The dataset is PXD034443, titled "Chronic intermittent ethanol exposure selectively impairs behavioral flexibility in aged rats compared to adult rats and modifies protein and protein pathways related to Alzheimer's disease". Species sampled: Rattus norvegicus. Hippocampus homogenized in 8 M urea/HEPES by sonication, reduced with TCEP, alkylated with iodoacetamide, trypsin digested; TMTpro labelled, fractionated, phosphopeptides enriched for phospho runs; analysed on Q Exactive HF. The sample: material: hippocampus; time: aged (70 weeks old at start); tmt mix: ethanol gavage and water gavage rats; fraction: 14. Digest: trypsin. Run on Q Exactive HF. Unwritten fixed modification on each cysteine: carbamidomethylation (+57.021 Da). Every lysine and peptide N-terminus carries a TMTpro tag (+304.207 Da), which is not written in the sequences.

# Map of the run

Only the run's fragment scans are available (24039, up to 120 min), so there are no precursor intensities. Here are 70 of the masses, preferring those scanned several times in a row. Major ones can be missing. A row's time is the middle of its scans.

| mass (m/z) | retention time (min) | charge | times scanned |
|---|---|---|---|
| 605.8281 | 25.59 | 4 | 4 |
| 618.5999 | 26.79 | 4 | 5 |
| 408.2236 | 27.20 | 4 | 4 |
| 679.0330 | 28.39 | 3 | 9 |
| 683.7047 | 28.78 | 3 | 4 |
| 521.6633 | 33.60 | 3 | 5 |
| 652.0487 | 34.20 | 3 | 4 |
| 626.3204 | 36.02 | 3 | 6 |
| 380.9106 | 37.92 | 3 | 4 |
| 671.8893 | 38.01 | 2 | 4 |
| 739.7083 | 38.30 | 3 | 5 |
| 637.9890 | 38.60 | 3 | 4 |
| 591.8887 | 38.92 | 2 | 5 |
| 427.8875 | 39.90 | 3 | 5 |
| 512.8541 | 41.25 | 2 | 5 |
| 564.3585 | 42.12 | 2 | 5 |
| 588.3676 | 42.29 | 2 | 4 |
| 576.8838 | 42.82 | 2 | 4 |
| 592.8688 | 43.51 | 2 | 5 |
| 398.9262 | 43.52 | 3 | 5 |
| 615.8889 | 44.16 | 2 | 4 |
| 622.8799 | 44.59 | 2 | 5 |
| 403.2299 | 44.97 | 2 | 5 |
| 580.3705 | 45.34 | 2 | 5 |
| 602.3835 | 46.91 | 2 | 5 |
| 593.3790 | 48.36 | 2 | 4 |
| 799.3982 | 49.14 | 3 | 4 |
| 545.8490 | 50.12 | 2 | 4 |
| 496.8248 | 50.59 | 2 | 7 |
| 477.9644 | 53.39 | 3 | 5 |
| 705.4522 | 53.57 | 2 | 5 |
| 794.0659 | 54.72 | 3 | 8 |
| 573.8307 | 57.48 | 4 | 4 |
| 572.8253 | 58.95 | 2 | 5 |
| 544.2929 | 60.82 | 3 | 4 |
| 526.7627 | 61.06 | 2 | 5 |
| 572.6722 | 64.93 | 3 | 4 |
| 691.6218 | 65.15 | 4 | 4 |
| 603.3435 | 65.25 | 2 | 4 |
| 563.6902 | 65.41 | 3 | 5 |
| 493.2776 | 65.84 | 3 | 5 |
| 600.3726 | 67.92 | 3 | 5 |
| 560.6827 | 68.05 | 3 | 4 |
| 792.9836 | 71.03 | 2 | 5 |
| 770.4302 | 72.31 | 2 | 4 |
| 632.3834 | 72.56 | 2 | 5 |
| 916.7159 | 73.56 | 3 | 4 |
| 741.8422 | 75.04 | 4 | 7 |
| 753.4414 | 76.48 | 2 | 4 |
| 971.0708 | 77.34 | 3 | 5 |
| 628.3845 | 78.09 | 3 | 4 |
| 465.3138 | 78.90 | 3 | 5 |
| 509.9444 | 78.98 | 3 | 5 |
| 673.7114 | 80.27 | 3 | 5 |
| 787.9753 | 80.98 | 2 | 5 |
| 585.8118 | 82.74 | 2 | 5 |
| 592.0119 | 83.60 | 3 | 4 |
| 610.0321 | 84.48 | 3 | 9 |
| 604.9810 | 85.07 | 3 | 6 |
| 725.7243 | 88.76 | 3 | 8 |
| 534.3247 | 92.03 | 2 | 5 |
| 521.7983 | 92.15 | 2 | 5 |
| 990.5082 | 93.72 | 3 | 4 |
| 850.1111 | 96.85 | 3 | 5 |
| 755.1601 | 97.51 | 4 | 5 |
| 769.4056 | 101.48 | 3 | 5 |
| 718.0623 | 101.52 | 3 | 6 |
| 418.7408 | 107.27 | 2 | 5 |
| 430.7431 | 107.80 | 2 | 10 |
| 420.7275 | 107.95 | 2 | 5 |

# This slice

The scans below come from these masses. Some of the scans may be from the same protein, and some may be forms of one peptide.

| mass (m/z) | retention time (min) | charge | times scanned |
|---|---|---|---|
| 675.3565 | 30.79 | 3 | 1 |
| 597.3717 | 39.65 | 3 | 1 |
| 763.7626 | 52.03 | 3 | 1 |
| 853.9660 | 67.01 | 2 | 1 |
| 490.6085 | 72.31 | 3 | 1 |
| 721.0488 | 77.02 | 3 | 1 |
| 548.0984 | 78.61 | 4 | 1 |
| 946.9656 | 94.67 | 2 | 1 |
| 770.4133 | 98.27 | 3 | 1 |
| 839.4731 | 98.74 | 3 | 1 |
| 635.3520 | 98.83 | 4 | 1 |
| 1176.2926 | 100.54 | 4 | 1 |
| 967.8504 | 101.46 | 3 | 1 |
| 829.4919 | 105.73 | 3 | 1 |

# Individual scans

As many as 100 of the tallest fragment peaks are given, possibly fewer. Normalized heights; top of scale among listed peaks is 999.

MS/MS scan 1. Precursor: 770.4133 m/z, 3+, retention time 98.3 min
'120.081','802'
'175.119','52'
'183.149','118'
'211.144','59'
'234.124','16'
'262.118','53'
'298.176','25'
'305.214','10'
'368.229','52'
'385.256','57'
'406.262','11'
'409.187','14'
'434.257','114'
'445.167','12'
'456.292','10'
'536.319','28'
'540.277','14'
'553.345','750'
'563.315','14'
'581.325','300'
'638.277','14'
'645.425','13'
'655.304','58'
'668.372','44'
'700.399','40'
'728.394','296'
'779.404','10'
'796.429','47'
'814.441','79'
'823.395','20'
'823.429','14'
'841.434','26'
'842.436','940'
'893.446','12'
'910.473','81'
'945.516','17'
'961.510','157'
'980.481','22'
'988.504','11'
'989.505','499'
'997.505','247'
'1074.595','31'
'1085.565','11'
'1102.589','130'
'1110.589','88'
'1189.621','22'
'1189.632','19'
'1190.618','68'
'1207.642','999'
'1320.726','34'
Peak assignments:
175.119 y1 +R
385.256 y3 +PI
456.292 y4 +A
553.345 y5 +P
668.372 y6 +D
796.429 y7 +Q
910.473 y8 +N
997.505 y9 +S
1110.589 y10 +L
1207.642 y11 +P
1320.726 y12 +L
434.257 b1 +E
581.325 b2 +F
728.394 b3 +F
842.436 b4 +N
989.505 b5 +F
1102.589 b6 +L
368.229 y3-17
536.319 y5-17
779.404 y7-17
893.446 y8-17
980.481 y9-17
1189.632 y11-18
1190.618 y11-17
563.315 b2-18
1085.565 b6-17
406.262 a1
700.399 a3
814.441 a4
961.510 a5
1074.595 a6
183.149 int(LP-28)
211.144 int(LP)
234.124 int(FN-28)
262.118 int(FN)
298.176 int(PLS)
409.187 int(FFN)
445.167 int(SNQD)
540.277 int(PLSNQ)
655.304 int(PLSNQD)
120.081 imm(F)
305.214 intact tag
Proposed peptides:
- EFFNFLPLSNQDPAPIR (near certain)
From: Propionyl-CoA carboxylase beta chain, mitochondrial (Pccb, A6I2G1)

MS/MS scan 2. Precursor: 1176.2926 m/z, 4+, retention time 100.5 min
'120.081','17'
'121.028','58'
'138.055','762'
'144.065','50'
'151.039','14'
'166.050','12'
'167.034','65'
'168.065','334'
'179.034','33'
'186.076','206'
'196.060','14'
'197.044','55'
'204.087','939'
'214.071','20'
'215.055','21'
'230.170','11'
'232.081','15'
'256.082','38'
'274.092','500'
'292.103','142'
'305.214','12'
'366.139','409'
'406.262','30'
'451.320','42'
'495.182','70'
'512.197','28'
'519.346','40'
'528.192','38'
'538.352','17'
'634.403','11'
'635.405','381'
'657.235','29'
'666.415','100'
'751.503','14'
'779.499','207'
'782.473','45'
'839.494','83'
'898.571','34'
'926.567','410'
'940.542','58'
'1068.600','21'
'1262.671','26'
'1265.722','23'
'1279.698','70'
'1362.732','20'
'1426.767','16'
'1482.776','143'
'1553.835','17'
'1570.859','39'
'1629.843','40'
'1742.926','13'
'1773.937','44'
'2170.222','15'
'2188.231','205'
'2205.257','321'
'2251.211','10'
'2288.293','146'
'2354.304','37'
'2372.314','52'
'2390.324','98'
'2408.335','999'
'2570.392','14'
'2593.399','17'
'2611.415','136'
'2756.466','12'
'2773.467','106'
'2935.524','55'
Peak assignments:
451.320 y1 +K
538.352 y2 +S
635.405 y3 +P
782.473 y4 +F
839.494 y5 +G
940.542 y6 +T
1068.600 y7 +Q
1279.698 y9 +PN
1426.767 y10 +F
406.262 b1 +T
519.346 b2 +L
666.415 b3 +F
779.499 b4 +L
926.567 b5 +F
1265.722 b8 +PNQ
1570.859 b11 +TGF
1262.671 y9-17
1553.835 b11-17
751.503 a4
898.571 a5
138.055 oxonium HexNAc fragment
144.065 oxonium HexNAc fragment
168.065 oxonium HexNAc-2H2O
186.076 oxonium HexNAc-H2O
204.087 oxonium HexNAc
366.139 oxonium HexHexNAc
512.197 oxonium HexHexNAcFuc
528.192 oxonium Hex2HexNAc
2205.257 Y0
2408.335 Y1
2611.415 Y2
2773.467 Y3
2935.524 Y4
120.081 imm(F)
305.214 intact tag
Proposed peptides:
- TLFLFPNQTGFPSK with an N-glycan of about 2497 Da, composition not settled (very likely)
From: Brevican core protein (Bcan, P55068)

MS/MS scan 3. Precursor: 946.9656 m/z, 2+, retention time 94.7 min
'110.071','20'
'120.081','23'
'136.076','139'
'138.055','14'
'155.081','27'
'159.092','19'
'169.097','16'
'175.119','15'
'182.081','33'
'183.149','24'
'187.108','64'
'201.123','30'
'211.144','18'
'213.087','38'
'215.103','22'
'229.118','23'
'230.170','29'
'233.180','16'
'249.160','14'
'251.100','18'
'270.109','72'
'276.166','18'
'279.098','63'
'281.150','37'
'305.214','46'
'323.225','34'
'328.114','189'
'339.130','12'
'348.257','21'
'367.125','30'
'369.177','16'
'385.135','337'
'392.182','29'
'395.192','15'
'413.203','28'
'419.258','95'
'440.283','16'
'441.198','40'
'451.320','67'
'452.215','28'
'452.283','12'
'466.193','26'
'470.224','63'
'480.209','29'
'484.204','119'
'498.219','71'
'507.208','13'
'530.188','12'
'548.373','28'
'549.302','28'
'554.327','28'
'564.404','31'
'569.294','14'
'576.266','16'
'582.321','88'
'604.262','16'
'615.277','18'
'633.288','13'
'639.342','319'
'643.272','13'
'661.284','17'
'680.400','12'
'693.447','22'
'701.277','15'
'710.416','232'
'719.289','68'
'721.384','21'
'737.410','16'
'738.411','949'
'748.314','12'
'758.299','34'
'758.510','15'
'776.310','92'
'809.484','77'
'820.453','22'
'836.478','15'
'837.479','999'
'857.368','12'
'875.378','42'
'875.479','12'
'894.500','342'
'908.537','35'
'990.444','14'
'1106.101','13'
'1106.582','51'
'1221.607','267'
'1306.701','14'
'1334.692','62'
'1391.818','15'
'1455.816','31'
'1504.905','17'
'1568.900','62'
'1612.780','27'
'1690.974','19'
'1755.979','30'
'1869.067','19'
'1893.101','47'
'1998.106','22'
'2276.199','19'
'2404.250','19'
Peak assignments:
182.081 y1 +Y
281.150 y2 +V
419.258 b1 +N
582.321 b2 +Y
639.342 b3 +G
738.411 b4 +V
837.479 b5 +V
894.500 b6 +G
1106.582 b8 +PD
1221.607 b9 +D
1334.692 b10 +L
1612.780 b12 +YD
721.384 b4-17
820.453 b5-17
554.327 a2
710.416 a4
809.484 a5
1306.701 a10
155.081 int(GP)
187.108 int(DV-28)
201.123 int(DL-28)
213.087 int(PD)
215.103 int(DV)
229.118 int(DL)
251.100 int(YD-28)
270.109 int(GPD)
279.098 int(YD)
328.114 int(PDD)
369.177 int(VGPD)
385.135 int(GPDD)
392.182 int(DLY)
441.198 int(PDDL)
507.208 int(DDLY)
604.262 int(PDDLY)
719.289 int(PDDLYD)
136.076 imm(Y)
305.214 intact tag
Proposed peptides:
- NYGVVGPDDLYDVY (near certain)
From: Brevican core protein (Bcan, P55068)

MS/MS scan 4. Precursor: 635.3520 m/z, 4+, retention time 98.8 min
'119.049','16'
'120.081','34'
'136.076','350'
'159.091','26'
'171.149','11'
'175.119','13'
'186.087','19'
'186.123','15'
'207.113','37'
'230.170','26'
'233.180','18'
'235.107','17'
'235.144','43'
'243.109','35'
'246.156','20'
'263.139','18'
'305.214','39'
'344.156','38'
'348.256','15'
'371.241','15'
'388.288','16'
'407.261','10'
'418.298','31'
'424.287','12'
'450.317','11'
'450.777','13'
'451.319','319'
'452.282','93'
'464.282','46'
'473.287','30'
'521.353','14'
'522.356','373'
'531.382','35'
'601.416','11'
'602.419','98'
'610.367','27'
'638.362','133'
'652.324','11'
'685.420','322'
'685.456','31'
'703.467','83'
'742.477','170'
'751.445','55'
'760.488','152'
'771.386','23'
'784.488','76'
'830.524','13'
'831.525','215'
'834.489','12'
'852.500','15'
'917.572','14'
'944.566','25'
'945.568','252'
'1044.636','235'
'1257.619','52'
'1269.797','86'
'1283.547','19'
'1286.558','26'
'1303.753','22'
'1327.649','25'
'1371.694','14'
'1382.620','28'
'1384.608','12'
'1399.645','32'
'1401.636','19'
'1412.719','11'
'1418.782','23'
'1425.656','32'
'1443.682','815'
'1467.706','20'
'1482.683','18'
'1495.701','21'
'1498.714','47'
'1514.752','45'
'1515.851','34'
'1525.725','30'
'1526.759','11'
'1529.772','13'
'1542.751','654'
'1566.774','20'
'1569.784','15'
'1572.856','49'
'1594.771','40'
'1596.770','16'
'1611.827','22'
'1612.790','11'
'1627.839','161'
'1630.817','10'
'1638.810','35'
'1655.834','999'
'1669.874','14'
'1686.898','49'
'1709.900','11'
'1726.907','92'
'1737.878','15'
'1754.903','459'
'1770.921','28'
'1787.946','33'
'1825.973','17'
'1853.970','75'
Peak assignments:
451.319 y1 +K
522.356 y2 +A
685.420 y3 +Y
784.488 y4 +V
1418.782 y10
1572.856 y12 +GP
1686.898 y13 +N
1787.946 y14 +T
452.282 b1 +F
638.362 b2 +W
751.445 b3 +I
852.500 b4 +T
1257.619 b8
1443.682 b10 +AD
1542.751 b11 +V
1655.834 b12 +L
1754.903 b13 +V
1853.970 b14 +V
1669.874 y13-17
1770.921 y14-17
834.489 b4-18
1525.725 b11-17
1638.810 b12-17
1737.878 b13-17
424.287 a1
610.367 a2
1514.752 a11
1627.839 a12
1726.907 a13
1825.973 a14
207.113 int(YA-28)
235.107 int(YA)
235.144 int(VY-28)
263.139 int(VY)
120.081 imm(F)
136.076 imm(Y)
159.091 imm(W)
305.214 intact tag
Proposed peptides:
- FWITNGPDADVLVVYAK with a sodium ion in place of a proton (+21.982 Da); the site is not settled (very likely)
From: Isovaleryl-CoA dehydrogenase, mitochondrial (Ivd, P12007)

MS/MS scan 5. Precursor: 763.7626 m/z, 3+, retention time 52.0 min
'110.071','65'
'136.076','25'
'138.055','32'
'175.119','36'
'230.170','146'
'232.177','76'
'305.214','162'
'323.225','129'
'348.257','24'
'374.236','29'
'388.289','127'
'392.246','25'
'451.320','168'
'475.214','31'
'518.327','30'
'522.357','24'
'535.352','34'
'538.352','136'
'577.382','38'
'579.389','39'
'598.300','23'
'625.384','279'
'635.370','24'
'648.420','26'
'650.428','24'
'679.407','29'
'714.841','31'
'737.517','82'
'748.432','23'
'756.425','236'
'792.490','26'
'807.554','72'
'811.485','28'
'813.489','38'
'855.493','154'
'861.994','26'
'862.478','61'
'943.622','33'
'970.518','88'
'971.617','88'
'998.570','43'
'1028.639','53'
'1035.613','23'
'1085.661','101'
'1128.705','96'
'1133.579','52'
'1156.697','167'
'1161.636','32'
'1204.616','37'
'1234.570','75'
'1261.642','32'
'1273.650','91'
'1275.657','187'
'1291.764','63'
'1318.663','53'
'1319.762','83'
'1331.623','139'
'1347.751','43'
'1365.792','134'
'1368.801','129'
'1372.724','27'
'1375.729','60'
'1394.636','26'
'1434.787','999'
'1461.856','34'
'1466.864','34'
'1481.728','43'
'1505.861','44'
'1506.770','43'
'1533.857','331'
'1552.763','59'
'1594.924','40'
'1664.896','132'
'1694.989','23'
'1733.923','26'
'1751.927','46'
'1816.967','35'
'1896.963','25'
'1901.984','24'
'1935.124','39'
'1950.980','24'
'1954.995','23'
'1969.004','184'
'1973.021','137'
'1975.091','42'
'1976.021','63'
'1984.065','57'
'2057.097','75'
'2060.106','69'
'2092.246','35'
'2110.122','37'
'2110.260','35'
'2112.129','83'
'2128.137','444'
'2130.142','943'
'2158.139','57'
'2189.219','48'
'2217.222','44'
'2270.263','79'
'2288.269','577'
Peak assignments:
451.320 y1 +K
538.352 y2 +S
625.384 y3 +S
756.425 y4 +M
855.493 y5 +V
970.518 y6 +D
1133.579 y7 +Y
1204.616 y8 +A
1261.642 y9 +G
1318.663 y10 +G
1481.728 y11 +Y
1552.763 y12 +A
737.517 b1 +K
971.617 b3 +AY
1028.639 b4 +G
1085.661 b5 +G
1156.697 b6 +A
1319.762 b7 +Y
1434.787 b8 +D
1533.857 b9 +V
1664.896 b10 +M
1751.927 b11 +S
1733.923 b11-18
943.622 a3
1128.705 a6
1291.764 a7
1505.861 a9
136.076 imm(Y)
305.214 intact tag
Proposed peptides:
- KAYGGAYDVMSSK (near certain)
From: Propionyl-CoA carboxylase beta chain, mitochondrial (Pccb, A6I2G1)

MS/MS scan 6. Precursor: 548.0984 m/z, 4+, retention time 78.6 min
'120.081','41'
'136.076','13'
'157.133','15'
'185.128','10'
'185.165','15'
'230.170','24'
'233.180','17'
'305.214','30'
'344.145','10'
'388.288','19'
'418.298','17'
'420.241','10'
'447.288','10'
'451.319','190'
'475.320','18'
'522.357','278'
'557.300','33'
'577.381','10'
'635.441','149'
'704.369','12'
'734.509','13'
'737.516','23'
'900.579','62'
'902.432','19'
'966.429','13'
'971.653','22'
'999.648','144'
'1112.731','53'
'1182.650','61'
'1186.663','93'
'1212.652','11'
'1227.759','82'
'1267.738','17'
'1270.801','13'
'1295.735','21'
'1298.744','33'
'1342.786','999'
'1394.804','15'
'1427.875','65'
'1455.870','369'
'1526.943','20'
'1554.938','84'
Peak assignments:
451.319 y1 +K
522.357 y2 +A
635.441 y3 +I
734.509 y4 +V
737.516 b1 +K
900.579 b2 +Y
999.648 b3 +V
1112.731 b4 +L
1227.759 b5 +D
1342.786 b6 +D
1455.870 b7 +L
1554.938 b8 +V
971.653 a3
1427.875 a7
1526.943 a8
157.133 int(IA-28)
185.128 int(IA)
344.145 int(LDD)
136.076 imm(Y)
305.214 intact tag
Proposed peptides:
- KYVLDDLVIAK (near certain)
From: Exocyst complex component 3 (Exoc3, Q62825)

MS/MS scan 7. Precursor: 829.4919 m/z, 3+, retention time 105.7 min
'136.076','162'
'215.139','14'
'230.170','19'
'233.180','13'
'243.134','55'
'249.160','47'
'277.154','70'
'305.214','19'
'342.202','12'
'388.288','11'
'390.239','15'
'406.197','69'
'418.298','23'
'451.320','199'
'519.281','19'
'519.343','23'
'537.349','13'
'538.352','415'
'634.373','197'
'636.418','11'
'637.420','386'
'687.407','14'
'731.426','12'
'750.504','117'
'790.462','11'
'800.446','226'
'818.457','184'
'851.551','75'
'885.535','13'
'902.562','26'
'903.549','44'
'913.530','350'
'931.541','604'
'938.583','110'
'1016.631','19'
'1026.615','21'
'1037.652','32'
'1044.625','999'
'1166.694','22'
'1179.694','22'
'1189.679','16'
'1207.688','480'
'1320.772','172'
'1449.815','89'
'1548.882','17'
Peak assignments:
451.320 y1 +K
538.352 y2 +S
637.420 y3 +V
750.504 y4 +L
851.551 y5 +T
938.583 y6 +S
1037.652 y7 +V
1166.694 y8 +E
418.298 b1 +L
519.343 b2 +T
634.373 b3 +D
731.426 b4 +P
818.457 b5 +S
931.541 b6 +L
1044.625 b7 +L
1207.688 b8 +Y
1320.772 b9 +L
1449.815 b10 +E
1548.882 b11 +V
800.446 b5-18
913.530 b6-18
1026.615 b7-18
1189.679 b8-18
790.462 a5
903.549 a6
1016.631 a7
1179.694 a8
215.139 int(TL)
243.134 int(LE)
249.160 int(LY-28)
277.154 int(LY)
342.202 int(LEV)
390.239 int(LLY)
406.197 int(YLE)
519.281 int(LYLE)
687.407 int(PSLLYL)
136.076 imm(Y)
305.214 intact tag
Proposed peptides:
- LTDPSLLYLEVSTLVSK (near certain)
From: Exocyst complex component 3 (Exoc3, Q62825)

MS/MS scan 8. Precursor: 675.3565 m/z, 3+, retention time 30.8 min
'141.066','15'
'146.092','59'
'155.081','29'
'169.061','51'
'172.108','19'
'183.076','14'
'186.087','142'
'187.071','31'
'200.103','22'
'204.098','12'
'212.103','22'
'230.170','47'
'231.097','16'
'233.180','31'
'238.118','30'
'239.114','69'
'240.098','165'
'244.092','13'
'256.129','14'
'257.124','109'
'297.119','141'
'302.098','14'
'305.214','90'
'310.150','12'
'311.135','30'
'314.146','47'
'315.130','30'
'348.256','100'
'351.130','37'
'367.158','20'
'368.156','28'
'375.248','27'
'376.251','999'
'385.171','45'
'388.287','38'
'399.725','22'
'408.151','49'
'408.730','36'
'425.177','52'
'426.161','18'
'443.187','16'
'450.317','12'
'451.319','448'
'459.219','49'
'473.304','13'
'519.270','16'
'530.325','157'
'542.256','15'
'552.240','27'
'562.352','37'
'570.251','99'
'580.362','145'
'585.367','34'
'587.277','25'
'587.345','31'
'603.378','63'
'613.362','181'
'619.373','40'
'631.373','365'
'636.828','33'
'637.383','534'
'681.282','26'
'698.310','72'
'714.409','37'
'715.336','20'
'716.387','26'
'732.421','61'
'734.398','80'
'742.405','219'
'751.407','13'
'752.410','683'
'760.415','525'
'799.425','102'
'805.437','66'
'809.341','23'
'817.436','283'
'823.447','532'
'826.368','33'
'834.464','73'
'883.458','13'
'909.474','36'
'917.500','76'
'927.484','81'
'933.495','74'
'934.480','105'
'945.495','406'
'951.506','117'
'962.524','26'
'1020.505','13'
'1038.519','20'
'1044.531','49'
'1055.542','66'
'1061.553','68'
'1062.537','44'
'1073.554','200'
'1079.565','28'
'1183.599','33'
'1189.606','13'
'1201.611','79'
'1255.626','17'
Peak assignments:
451.319 y1 +K
580.362 y2 +E
637.383 y3 +G
752.410 y4 +N[Deamidated]
823.447 y5 +A
951.506 y6 +Q
1079.565 y7 +Q
376.251 b1 +A
473.304 b2 +P
530.325 b3 +G
631.373 b4 +T
760.415 b5 +E
817.436 b6 +G
945.495 b7 +Q
1073.554 b8 +Q
1201.611 b9 +Q
562.352 y2-18
619.373 y3-18
734.398 y4-18
805.437 y5-18
933.495 y6-18
934.480 y6-17
1061.553 y7-18
1062.537 y7-17
1189.606 y8-18
613.362 b4-18
742.405 b5-18
799.425 b6-18
927.484 b7-18
1055.542 b8-18
1183.599 b9-18
1255.626 b10-17
348.256 a1
603.378 a4
732.421 a5
917.500 a7
155.081 int(PG)
169.061 int(EG-18)
172.108 int(QA-28)
186.087 int(GQ)
187.071 int(EG)
200.103 int(QA)
231.097 int(TE)
238.118 int(PGT-18)
244.092 int(AN[Deamidated]G)
256.129 int(PGT)
257.124 int(QQ)
297.119 int(EGQ-18)
302.098 int(N[Deamidated]GE)
314.146 int(GQQ)
315.130 int(EGQ)
385.171 int(PGTE)
443.187 int(EGQQ)
570.251 int(PGTEGQ)
305.214 intact tag
Proposed peptides:
- APGTEGQQQAN[Deamidated]GEK (near certain)
From: Protein lifeguard 2 (Faim2, O88407)

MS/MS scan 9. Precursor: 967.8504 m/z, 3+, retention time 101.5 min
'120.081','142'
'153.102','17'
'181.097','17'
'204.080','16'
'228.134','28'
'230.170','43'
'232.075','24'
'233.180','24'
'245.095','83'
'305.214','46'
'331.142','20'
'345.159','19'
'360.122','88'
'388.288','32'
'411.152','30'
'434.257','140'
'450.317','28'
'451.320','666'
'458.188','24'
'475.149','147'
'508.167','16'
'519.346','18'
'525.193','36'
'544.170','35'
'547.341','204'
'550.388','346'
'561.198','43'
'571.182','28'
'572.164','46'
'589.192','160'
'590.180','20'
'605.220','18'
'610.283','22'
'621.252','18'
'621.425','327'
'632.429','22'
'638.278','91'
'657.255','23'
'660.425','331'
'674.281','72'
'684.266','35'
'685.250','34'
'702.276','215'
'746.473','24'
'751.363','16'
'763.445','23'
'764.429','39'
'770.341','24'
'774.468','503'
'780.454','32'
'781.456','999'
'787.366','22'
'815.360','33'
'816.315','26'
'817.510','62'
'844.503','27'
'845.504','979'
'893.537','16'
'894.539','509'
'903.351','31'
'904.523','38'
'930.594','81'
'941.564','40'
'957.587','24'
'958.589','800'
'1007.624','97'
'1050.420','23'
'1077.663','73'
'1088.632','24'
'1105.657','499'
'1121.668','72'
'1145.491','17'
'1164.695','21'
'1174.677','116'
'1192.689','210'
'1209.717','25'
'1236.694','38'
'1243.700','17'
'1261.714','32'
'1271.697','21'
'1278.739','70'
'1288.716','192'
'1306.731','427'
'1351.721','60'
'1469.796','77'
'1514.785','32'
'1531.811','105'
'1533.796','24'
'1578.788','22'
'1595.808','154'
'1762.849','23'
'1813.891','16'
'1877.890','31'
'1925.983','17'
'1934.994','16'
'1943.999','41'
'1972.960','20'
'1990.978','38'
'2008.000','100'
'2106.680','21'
Peak assignments:
451.320 y1 +K
550.388 y2 +V
621.425 y3 +A
781.456 y4 +C
894.539 y5 +I
1007.624 y6 +L
1121.668 y7 +N
1236.694 y8 +D
1351.721 y9 +D
1595.808 y11 +PM[Oxidation]
434.257 b1 +E
547.341 b2 +L
660.425 b3 +L
774.468 b4 +N
845.504 b5 +A
958.589 b6 +L
1105.657 b7 +F
1192.689 b8 +S
1306.731 b9 +N
2008.000 b15
763.445 y4-18
764.429 y4-17
1531.811 y11-64
1578.788 y11-17
941.564 b6-17
1088.632 b7-17
1174.677 b8-18
1288.716 b9-18
1533.796 b11-17
1762.849 b13-18
1877.890 b14-17
1943.999 b15-64
1990.978 b15-17
519.346 a2
632.429 a3
746.473 a4
817.510 a5
930.594 a6
1077.663 a7
1164.695 a8
1278.739 a9
204.080 int(CA-28)
228.134 int(LN)
232.075 int(CA)
245.095 int(PM[Oxidation])
331.142 int(CAV)
345.159 int(ICA)
360.122 int(PM[Oxidation]D)
458.188 int(DDNL)
475.149 int(PM[Oxidation]DD)
589.192 int(PM[Oxidation]DDN)
702.276 int(PM[Oxidation]DDNL)
120.081 imm(F)
305.214 intact tag
Proposed peptides:
- ELLNALFSNPM[Oxidation]DDNLICAVK (near certain)
From: Polyadenylate-binding protein-interacting protein 1 (Paip1, A0A0G2JVP5)

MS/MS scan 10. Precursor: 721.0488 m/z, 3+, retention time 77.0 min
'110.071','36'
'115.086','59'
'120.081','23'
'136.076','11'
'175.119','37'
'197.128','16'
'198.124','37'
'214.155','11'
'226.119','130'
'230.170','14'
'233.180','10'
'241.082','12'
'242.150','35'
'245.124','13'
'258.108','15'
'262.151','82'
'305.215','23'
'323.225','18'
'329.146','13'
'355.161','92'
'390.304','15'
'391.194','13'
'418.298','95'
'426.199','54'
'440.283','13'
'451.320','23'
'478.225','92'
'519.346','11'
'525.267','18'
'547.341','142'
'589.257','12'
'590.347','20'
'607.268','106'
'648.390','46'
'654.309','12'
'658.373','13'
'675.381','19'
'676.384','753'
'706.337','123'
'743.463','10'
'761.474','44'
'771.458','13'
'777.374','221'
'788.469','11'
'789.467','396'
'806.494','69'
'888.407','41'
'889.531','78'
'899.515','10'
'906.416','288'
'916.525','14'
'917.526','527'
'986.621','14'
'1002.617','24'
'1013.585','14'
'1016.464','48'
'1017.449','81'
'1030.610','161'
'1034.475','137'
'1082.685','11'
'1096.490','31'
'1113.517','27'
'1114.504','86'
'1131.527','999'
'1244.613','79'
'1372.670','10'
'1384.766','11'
Peak assignments:
175.119 y1 +R
262.151 y2 +S
391.194 y3 +E
478.225 y4 +S
607.268 y5 +E
706.337 y6 +V
777.374 y7 +A
906.416 y8 +E
1034.475 y9 +Q
1131.527 y10 +P
1244.613 y11 +L
1372.670 y12 +Q
418.298 b1 +L
547.341 b2 +E
676.384 b3 +E
789.467 b4 +L
917.526 b5 +Q
1030.610 b6 +L
1384.766 b9 +PQE
245.124 y2-17
589.257 y5-18
888.407 y8-18
1016.464 y9-18
1017.449 y9-17
1113.517 y10-18
1114.504 y10-17
658.373 b3-18
771.458 b4-18
899.515 b5-18
1013.585 b6-17
390.304 a1
519.346 a2
648.390 a3
761.474 a4
889.531 a5
1002.617 a6
198.124 int(PQ-28)
214.155 int(LQ-28)
226.119 int(PQ)
242.150 int(LQ)
258.108 int(QE)
329.146 int(QEA)
355.161 int(PQE)
426.199 int(PQEA)
525.267 int(PQEAV)
654.309 int(PQEAVE)
305.215 intact tag
Proposed peptides:
- LEELQLPQEAVESESR (near certain)
From: Brevican core protein (Bcan, P55068)

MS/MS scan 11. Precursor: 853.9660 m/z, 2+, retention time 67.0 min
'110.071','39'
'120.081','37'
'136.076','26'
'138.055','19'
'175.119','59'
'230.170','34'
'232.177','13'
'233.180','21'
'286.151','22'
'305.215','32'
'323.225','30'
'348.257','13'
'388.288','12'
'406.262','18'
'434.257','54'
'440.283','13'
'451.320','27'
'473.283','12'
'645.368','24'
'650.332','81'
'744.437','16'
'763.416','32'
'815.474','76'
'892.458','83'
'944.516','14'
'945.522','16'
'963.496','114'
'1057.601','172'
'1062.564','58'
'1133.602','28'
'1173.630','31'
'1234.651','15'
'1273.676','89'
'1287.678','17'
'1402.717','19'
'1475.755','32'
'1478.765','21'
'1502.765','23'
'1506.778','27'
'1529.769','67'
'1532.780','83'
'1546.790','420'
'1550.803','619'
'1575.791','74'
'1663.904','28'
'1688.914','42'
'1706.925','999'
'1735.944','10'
Peak assignments:
175.119 y1 +R
473.283 y4 +AVQ
645.368 y6 +AT
744.437 y7 +V
815.474 y8 +A
944.516 y9 +E
1057.601 y10 +L
1273.676 y12 +TD
434.257 b1 +E
650.332 b3 +TD
763.416 b4 +L
892.458 b5 +E
963.496 b6 +A
1062.564 b7 +V
1133.602 b8 +A
1234.651 b9 +T
286.151 y2-17
1287.678 b10-18
406.262 a1
1706.925 parent
305.215 intact tag
945.522 y9 13C
Proposed peptides:
- ETDLEAVATAVQR (near certain)
From: Exocyst complex component 3 (Exoc3, Q62825)

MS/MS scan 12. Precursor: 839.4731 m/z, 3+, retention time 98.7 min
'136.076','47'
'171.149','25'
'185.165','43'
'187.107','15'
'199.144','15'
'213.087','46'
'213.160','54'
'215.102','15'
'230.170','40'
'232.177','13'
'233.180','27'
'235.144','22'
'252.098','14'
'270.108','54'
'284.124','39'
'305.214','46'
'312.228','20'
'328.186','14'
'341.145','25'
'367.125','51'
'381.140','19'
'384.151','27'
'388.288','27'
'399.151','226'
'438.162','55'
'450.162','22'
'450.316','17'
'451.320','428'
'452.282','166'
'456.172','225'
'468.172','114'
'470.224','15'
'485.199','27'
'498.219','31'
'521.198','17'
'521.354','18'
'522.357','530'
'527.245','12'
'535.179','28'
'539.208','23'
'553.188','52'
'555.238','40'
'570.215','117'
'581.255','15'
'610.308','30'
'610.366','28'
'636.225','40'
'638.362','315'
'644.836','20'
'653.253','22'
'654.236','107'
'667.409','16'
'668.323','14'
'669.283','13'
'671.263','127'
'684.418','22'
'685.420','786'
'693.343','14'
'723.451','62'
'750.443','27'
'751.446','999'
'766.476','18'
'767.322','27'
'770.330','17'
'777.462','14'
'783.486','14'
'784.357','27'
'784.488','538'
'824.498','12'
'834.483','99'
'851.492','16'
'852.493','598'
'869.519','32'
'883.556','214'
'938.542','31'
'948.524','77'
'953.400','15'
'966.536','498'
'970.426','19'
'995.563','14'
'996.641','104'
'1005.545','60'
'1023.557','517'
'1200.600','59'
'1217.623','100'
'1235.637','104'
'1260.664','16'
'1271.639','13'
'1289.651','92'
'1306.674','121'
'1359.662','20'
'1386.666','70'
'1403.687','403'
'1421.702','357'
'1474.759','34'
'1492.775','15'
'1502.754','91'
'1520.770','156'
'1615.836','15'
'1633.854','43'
Compared with scan 4, the neutral mass is about 21.98 Da lighter. Shared peaks include scan 4's b1, b2, b3, b4, y1, y2, y3 and y4. Moved by the same mass: scan 4's b8 to 1235.637, b10 to 1421.702, b11 to 1520.770, b12 to 1633.854.
Peak assignments:
451.320 y1 +K
522.357 y2 +A
685.420 y3 +Y
784.488 y4 +V
883.556 y5 +V
996.641 y6 +L
452.282 b1 +F
638.362 b2 +W
751.446 b3 +I
852.493 b4 +T
966.536 b5 +N
1023.557 b6 +G
1235.637 b8 +PD
1306.674 b9 +A
1421.702 b10 +D
1520.770 b11 +V
1633.854 b12 +L
667.409 y3-18
766.476 y4-18
834.483 b4-18
948.524 b5-18
1005.545 b6-18
1217.623 b8-18
1289.651 b9-17
1403.687 b10-18
1502.754 b11-18
1615.836 b12-18
610.366 a2
723.451 a3
824.498 a4
938.542 a5
995.563 a6
1492.775 a11
171.149 int(VV-28)
185.165 int(VL-28)
187.107 int(DV-28)
199.144 int(VV)
213.087 int(PD)
213.160 int(VL)
215.102 int(DV)
270.108 int(GPD)
284.124 int(PDA)
312.228 int(VLV)
328.186 int(DVL)
341.145 int(GPDA)
384.151 int(NGPD)
399.151 int(PDAD)
498.219 int(PDADV)
136.076 imm(Y)
305.214 intact tag
Proposed peptides:
- FWITNGPDADVLVVYAK (near certain)
From: Isovaleryl-CoA dehydrogenase, mitochondrial (Ivd, P12007)

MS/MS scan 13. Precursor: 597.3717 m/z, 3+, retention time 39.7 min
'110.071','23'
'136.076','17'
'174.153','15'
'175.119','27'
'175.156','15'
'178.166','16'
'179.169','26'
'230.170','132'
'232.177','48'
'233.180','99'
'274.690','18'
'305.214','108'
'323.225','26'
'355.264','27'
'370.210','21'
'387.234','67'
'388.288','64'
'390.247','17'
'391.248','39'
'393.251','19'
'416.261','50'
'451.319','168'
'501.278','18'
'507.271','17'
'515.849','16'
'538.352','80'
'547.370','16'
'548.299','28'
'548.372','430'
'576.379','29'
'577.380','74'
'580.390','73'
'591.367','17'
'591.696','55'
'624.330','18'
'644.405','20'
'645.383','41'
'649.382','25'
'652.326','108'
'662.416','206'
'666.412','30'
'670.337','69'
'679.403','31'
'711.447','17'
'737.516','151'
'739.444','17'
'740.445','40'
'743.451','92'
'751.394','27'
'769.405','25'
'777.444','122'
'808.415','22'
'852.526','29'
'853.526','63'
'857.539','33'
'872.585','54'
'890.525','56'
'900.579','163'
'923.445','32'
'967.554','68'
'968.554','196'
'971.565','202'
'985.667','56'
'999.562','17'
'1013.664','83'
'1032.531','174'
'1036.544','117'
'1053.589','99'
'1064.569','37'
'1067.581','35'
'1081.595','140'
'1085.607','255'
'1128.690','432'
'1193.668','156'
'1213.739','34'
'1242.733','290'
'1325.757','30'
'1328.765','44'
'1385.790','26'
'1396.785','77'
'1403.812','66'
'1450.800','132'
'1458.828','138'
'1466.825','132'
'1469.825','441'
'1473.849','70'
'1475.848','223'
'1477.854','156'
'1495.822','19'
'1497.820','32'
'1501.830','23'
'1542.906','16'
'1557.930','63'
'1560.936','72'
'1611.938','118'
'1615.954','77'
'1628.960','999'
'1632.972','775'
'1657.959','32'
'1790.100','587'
Peak assignments:
451.319 y1 +K
548.372 y2 +P
274.690 y2^2
662.416 y3 +N
777.444 y4 +D
890.525 y5 +I
1053.589 y6 +Y
737.516 b1 +K
900.579 b2 +Y
1013.664 b3 +I
1128.690 b4 +D
1242.733 b5 +N
644.405 y3-18
645.383 y3-17
872.585 a2
985.667 a3
591.367 parent-18^3
591.696 parent-17^3
1790.100 parent
136.076 imm(Y)
305.214 intact tag
Proposed peptides:
- KYIDNPK (near certain)
From: ATP-dependent RNA helicase DDX1 (Ddx1, Q641Y8)

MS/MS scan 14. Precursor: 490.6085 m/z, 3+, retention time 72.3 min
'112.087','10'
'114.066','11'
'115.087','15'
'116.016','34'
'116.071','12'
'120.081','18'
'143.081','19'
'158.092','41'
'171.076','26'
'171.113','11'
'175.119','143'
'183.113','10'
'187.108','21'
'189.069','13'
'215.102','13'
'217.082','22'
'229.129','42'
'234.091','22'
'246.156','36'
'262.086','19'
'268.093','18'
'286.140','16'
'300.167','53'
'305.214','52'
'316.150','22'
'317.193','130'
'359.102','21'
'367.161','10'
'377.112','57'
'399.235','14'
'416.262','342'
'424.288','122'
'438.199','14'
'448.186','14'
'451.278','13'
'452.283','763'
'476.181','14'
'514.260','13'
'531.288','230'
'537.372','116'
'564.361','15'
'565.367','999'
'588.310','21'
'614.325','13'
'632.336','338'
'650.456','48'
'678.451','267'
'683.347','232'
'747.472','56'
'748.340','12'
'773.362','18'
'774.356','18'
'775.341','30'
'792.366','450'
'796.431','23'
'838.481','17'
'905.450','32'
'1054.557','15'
Peak assignments:
175.119 y1 +R
246.156 y2 +A
317.193 y3 +A
416.262 y4 +V
531.288 y5 +D
632.336 y6 +T
792.366 y7 +C
905.450 y8 +I
452.283 b1 +F
565.367 b2 +L
678.451 b3 +I
838.481 b4 +C
1054.557 b6 +TD
158.092 y1-17
229.129 y2-17
300.167 y3-17
399.235 y4-17
514.260 y5-17
614.325 y6-18
774.356 y7-18
775.341 y7-17
424.288 a1
537.372 a2
650.456 a3
115.087 int(AA-28)
143.081 int(AA)
171.113 int(VA)
187.108 int(DV-28)
215.102 int(DV)
217.082 int(TD)
234.091 int(CT-28)
262.086 int(CT)
286.140 int(DVA)
316.150 int(TDV)
359.102 int(CTD-18)
377.112 int(CTD)
476.181 int(CTDV)
112.087 imm(R-17)
120.081 imm(F)
305.214 intact tag
Proposed peptides:
- FLICTDVAAR (near certain)
From: ATP-dependent RNA helicase DDX1 (Ddx1, Q641Y8)

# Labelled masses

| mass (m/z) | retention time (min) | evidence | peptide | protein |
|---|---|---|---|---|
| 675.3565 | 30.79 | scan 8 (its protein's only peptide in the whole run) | APGTEGQQQAN[Deamidated]GEK | Faim2 (rests on one peptide) |
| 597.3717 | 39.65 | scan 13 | KYIDNPK | Ddx1 |
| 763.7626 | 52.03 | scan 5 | KAYGGAYDVMSSK | Pccb |
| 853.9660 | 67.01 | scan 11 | ETDLEAVATAVQR | Exoc3 |
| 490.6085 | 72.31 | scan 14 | FLICTDVAAR | Ddx1 |
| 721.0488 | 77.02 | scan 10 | LEELQLPQEAVESESR | Bcan |
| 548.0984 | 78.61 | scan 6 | KYVLDDLVIAK | Exoc3 |
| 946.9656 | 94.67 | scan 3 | NYGVVGPDDLYDVY | Bcan |
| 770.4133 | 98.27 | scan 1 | EFFNFLPLSNQDPAPIR | Pccb |
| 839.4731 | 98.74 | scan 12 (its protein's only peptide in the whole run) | FWITNGPDADVLVVYAK | Ivd (rests on one peptide) |
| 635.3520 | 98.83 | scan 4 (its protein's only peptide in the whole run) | FWITNGPDADVLVVYAK with a sodium ion in place of a proton (+21.982 Da); the site is not settled | Ivd (rests on one peptide) |
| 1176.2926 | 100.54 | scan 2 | TLFLFPNQTGFPSK, glycosylated (about 2497 Da of glycan, composition uncertain) | Bcan |
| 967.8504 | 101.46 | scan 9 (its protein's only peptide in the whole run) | ELLNALFSNPM[Oxidation]DDNLICAVK | Paip1 (rests on one peptide) |
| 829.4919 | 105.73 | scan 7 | LTDPSLLYLEVSTLVSK | Exoc3 |

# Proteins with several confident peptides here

- Scans 1 and 5: 2 peptides of Propionyl-CoA carboxylase beta chain, mitochondrial (Pccb, A6I2G1). These scans cover residues 275-291 and 435-447 of its 541 residues.
- Scans 2, 3 and 10: 3 peptides of Brevican core protein (Bcan, P55068). These scans cover residues 235-248, 330-343 and 382-397 of its 883 residues.
- Scans 6, 7 and 11: 3 peptides of Exocyst complex component 3 (Exoc3, Q62825). These scans cover residues 13-25, 294-304 and 678-694 of its 755 residues.
- Scans 13 and 14: 2 peptides of ATP-dependent RNA helicase DDX1 (Ddx1, Q641Y8). These scans cover residues 311-317 and 568-577 of its 740 residues.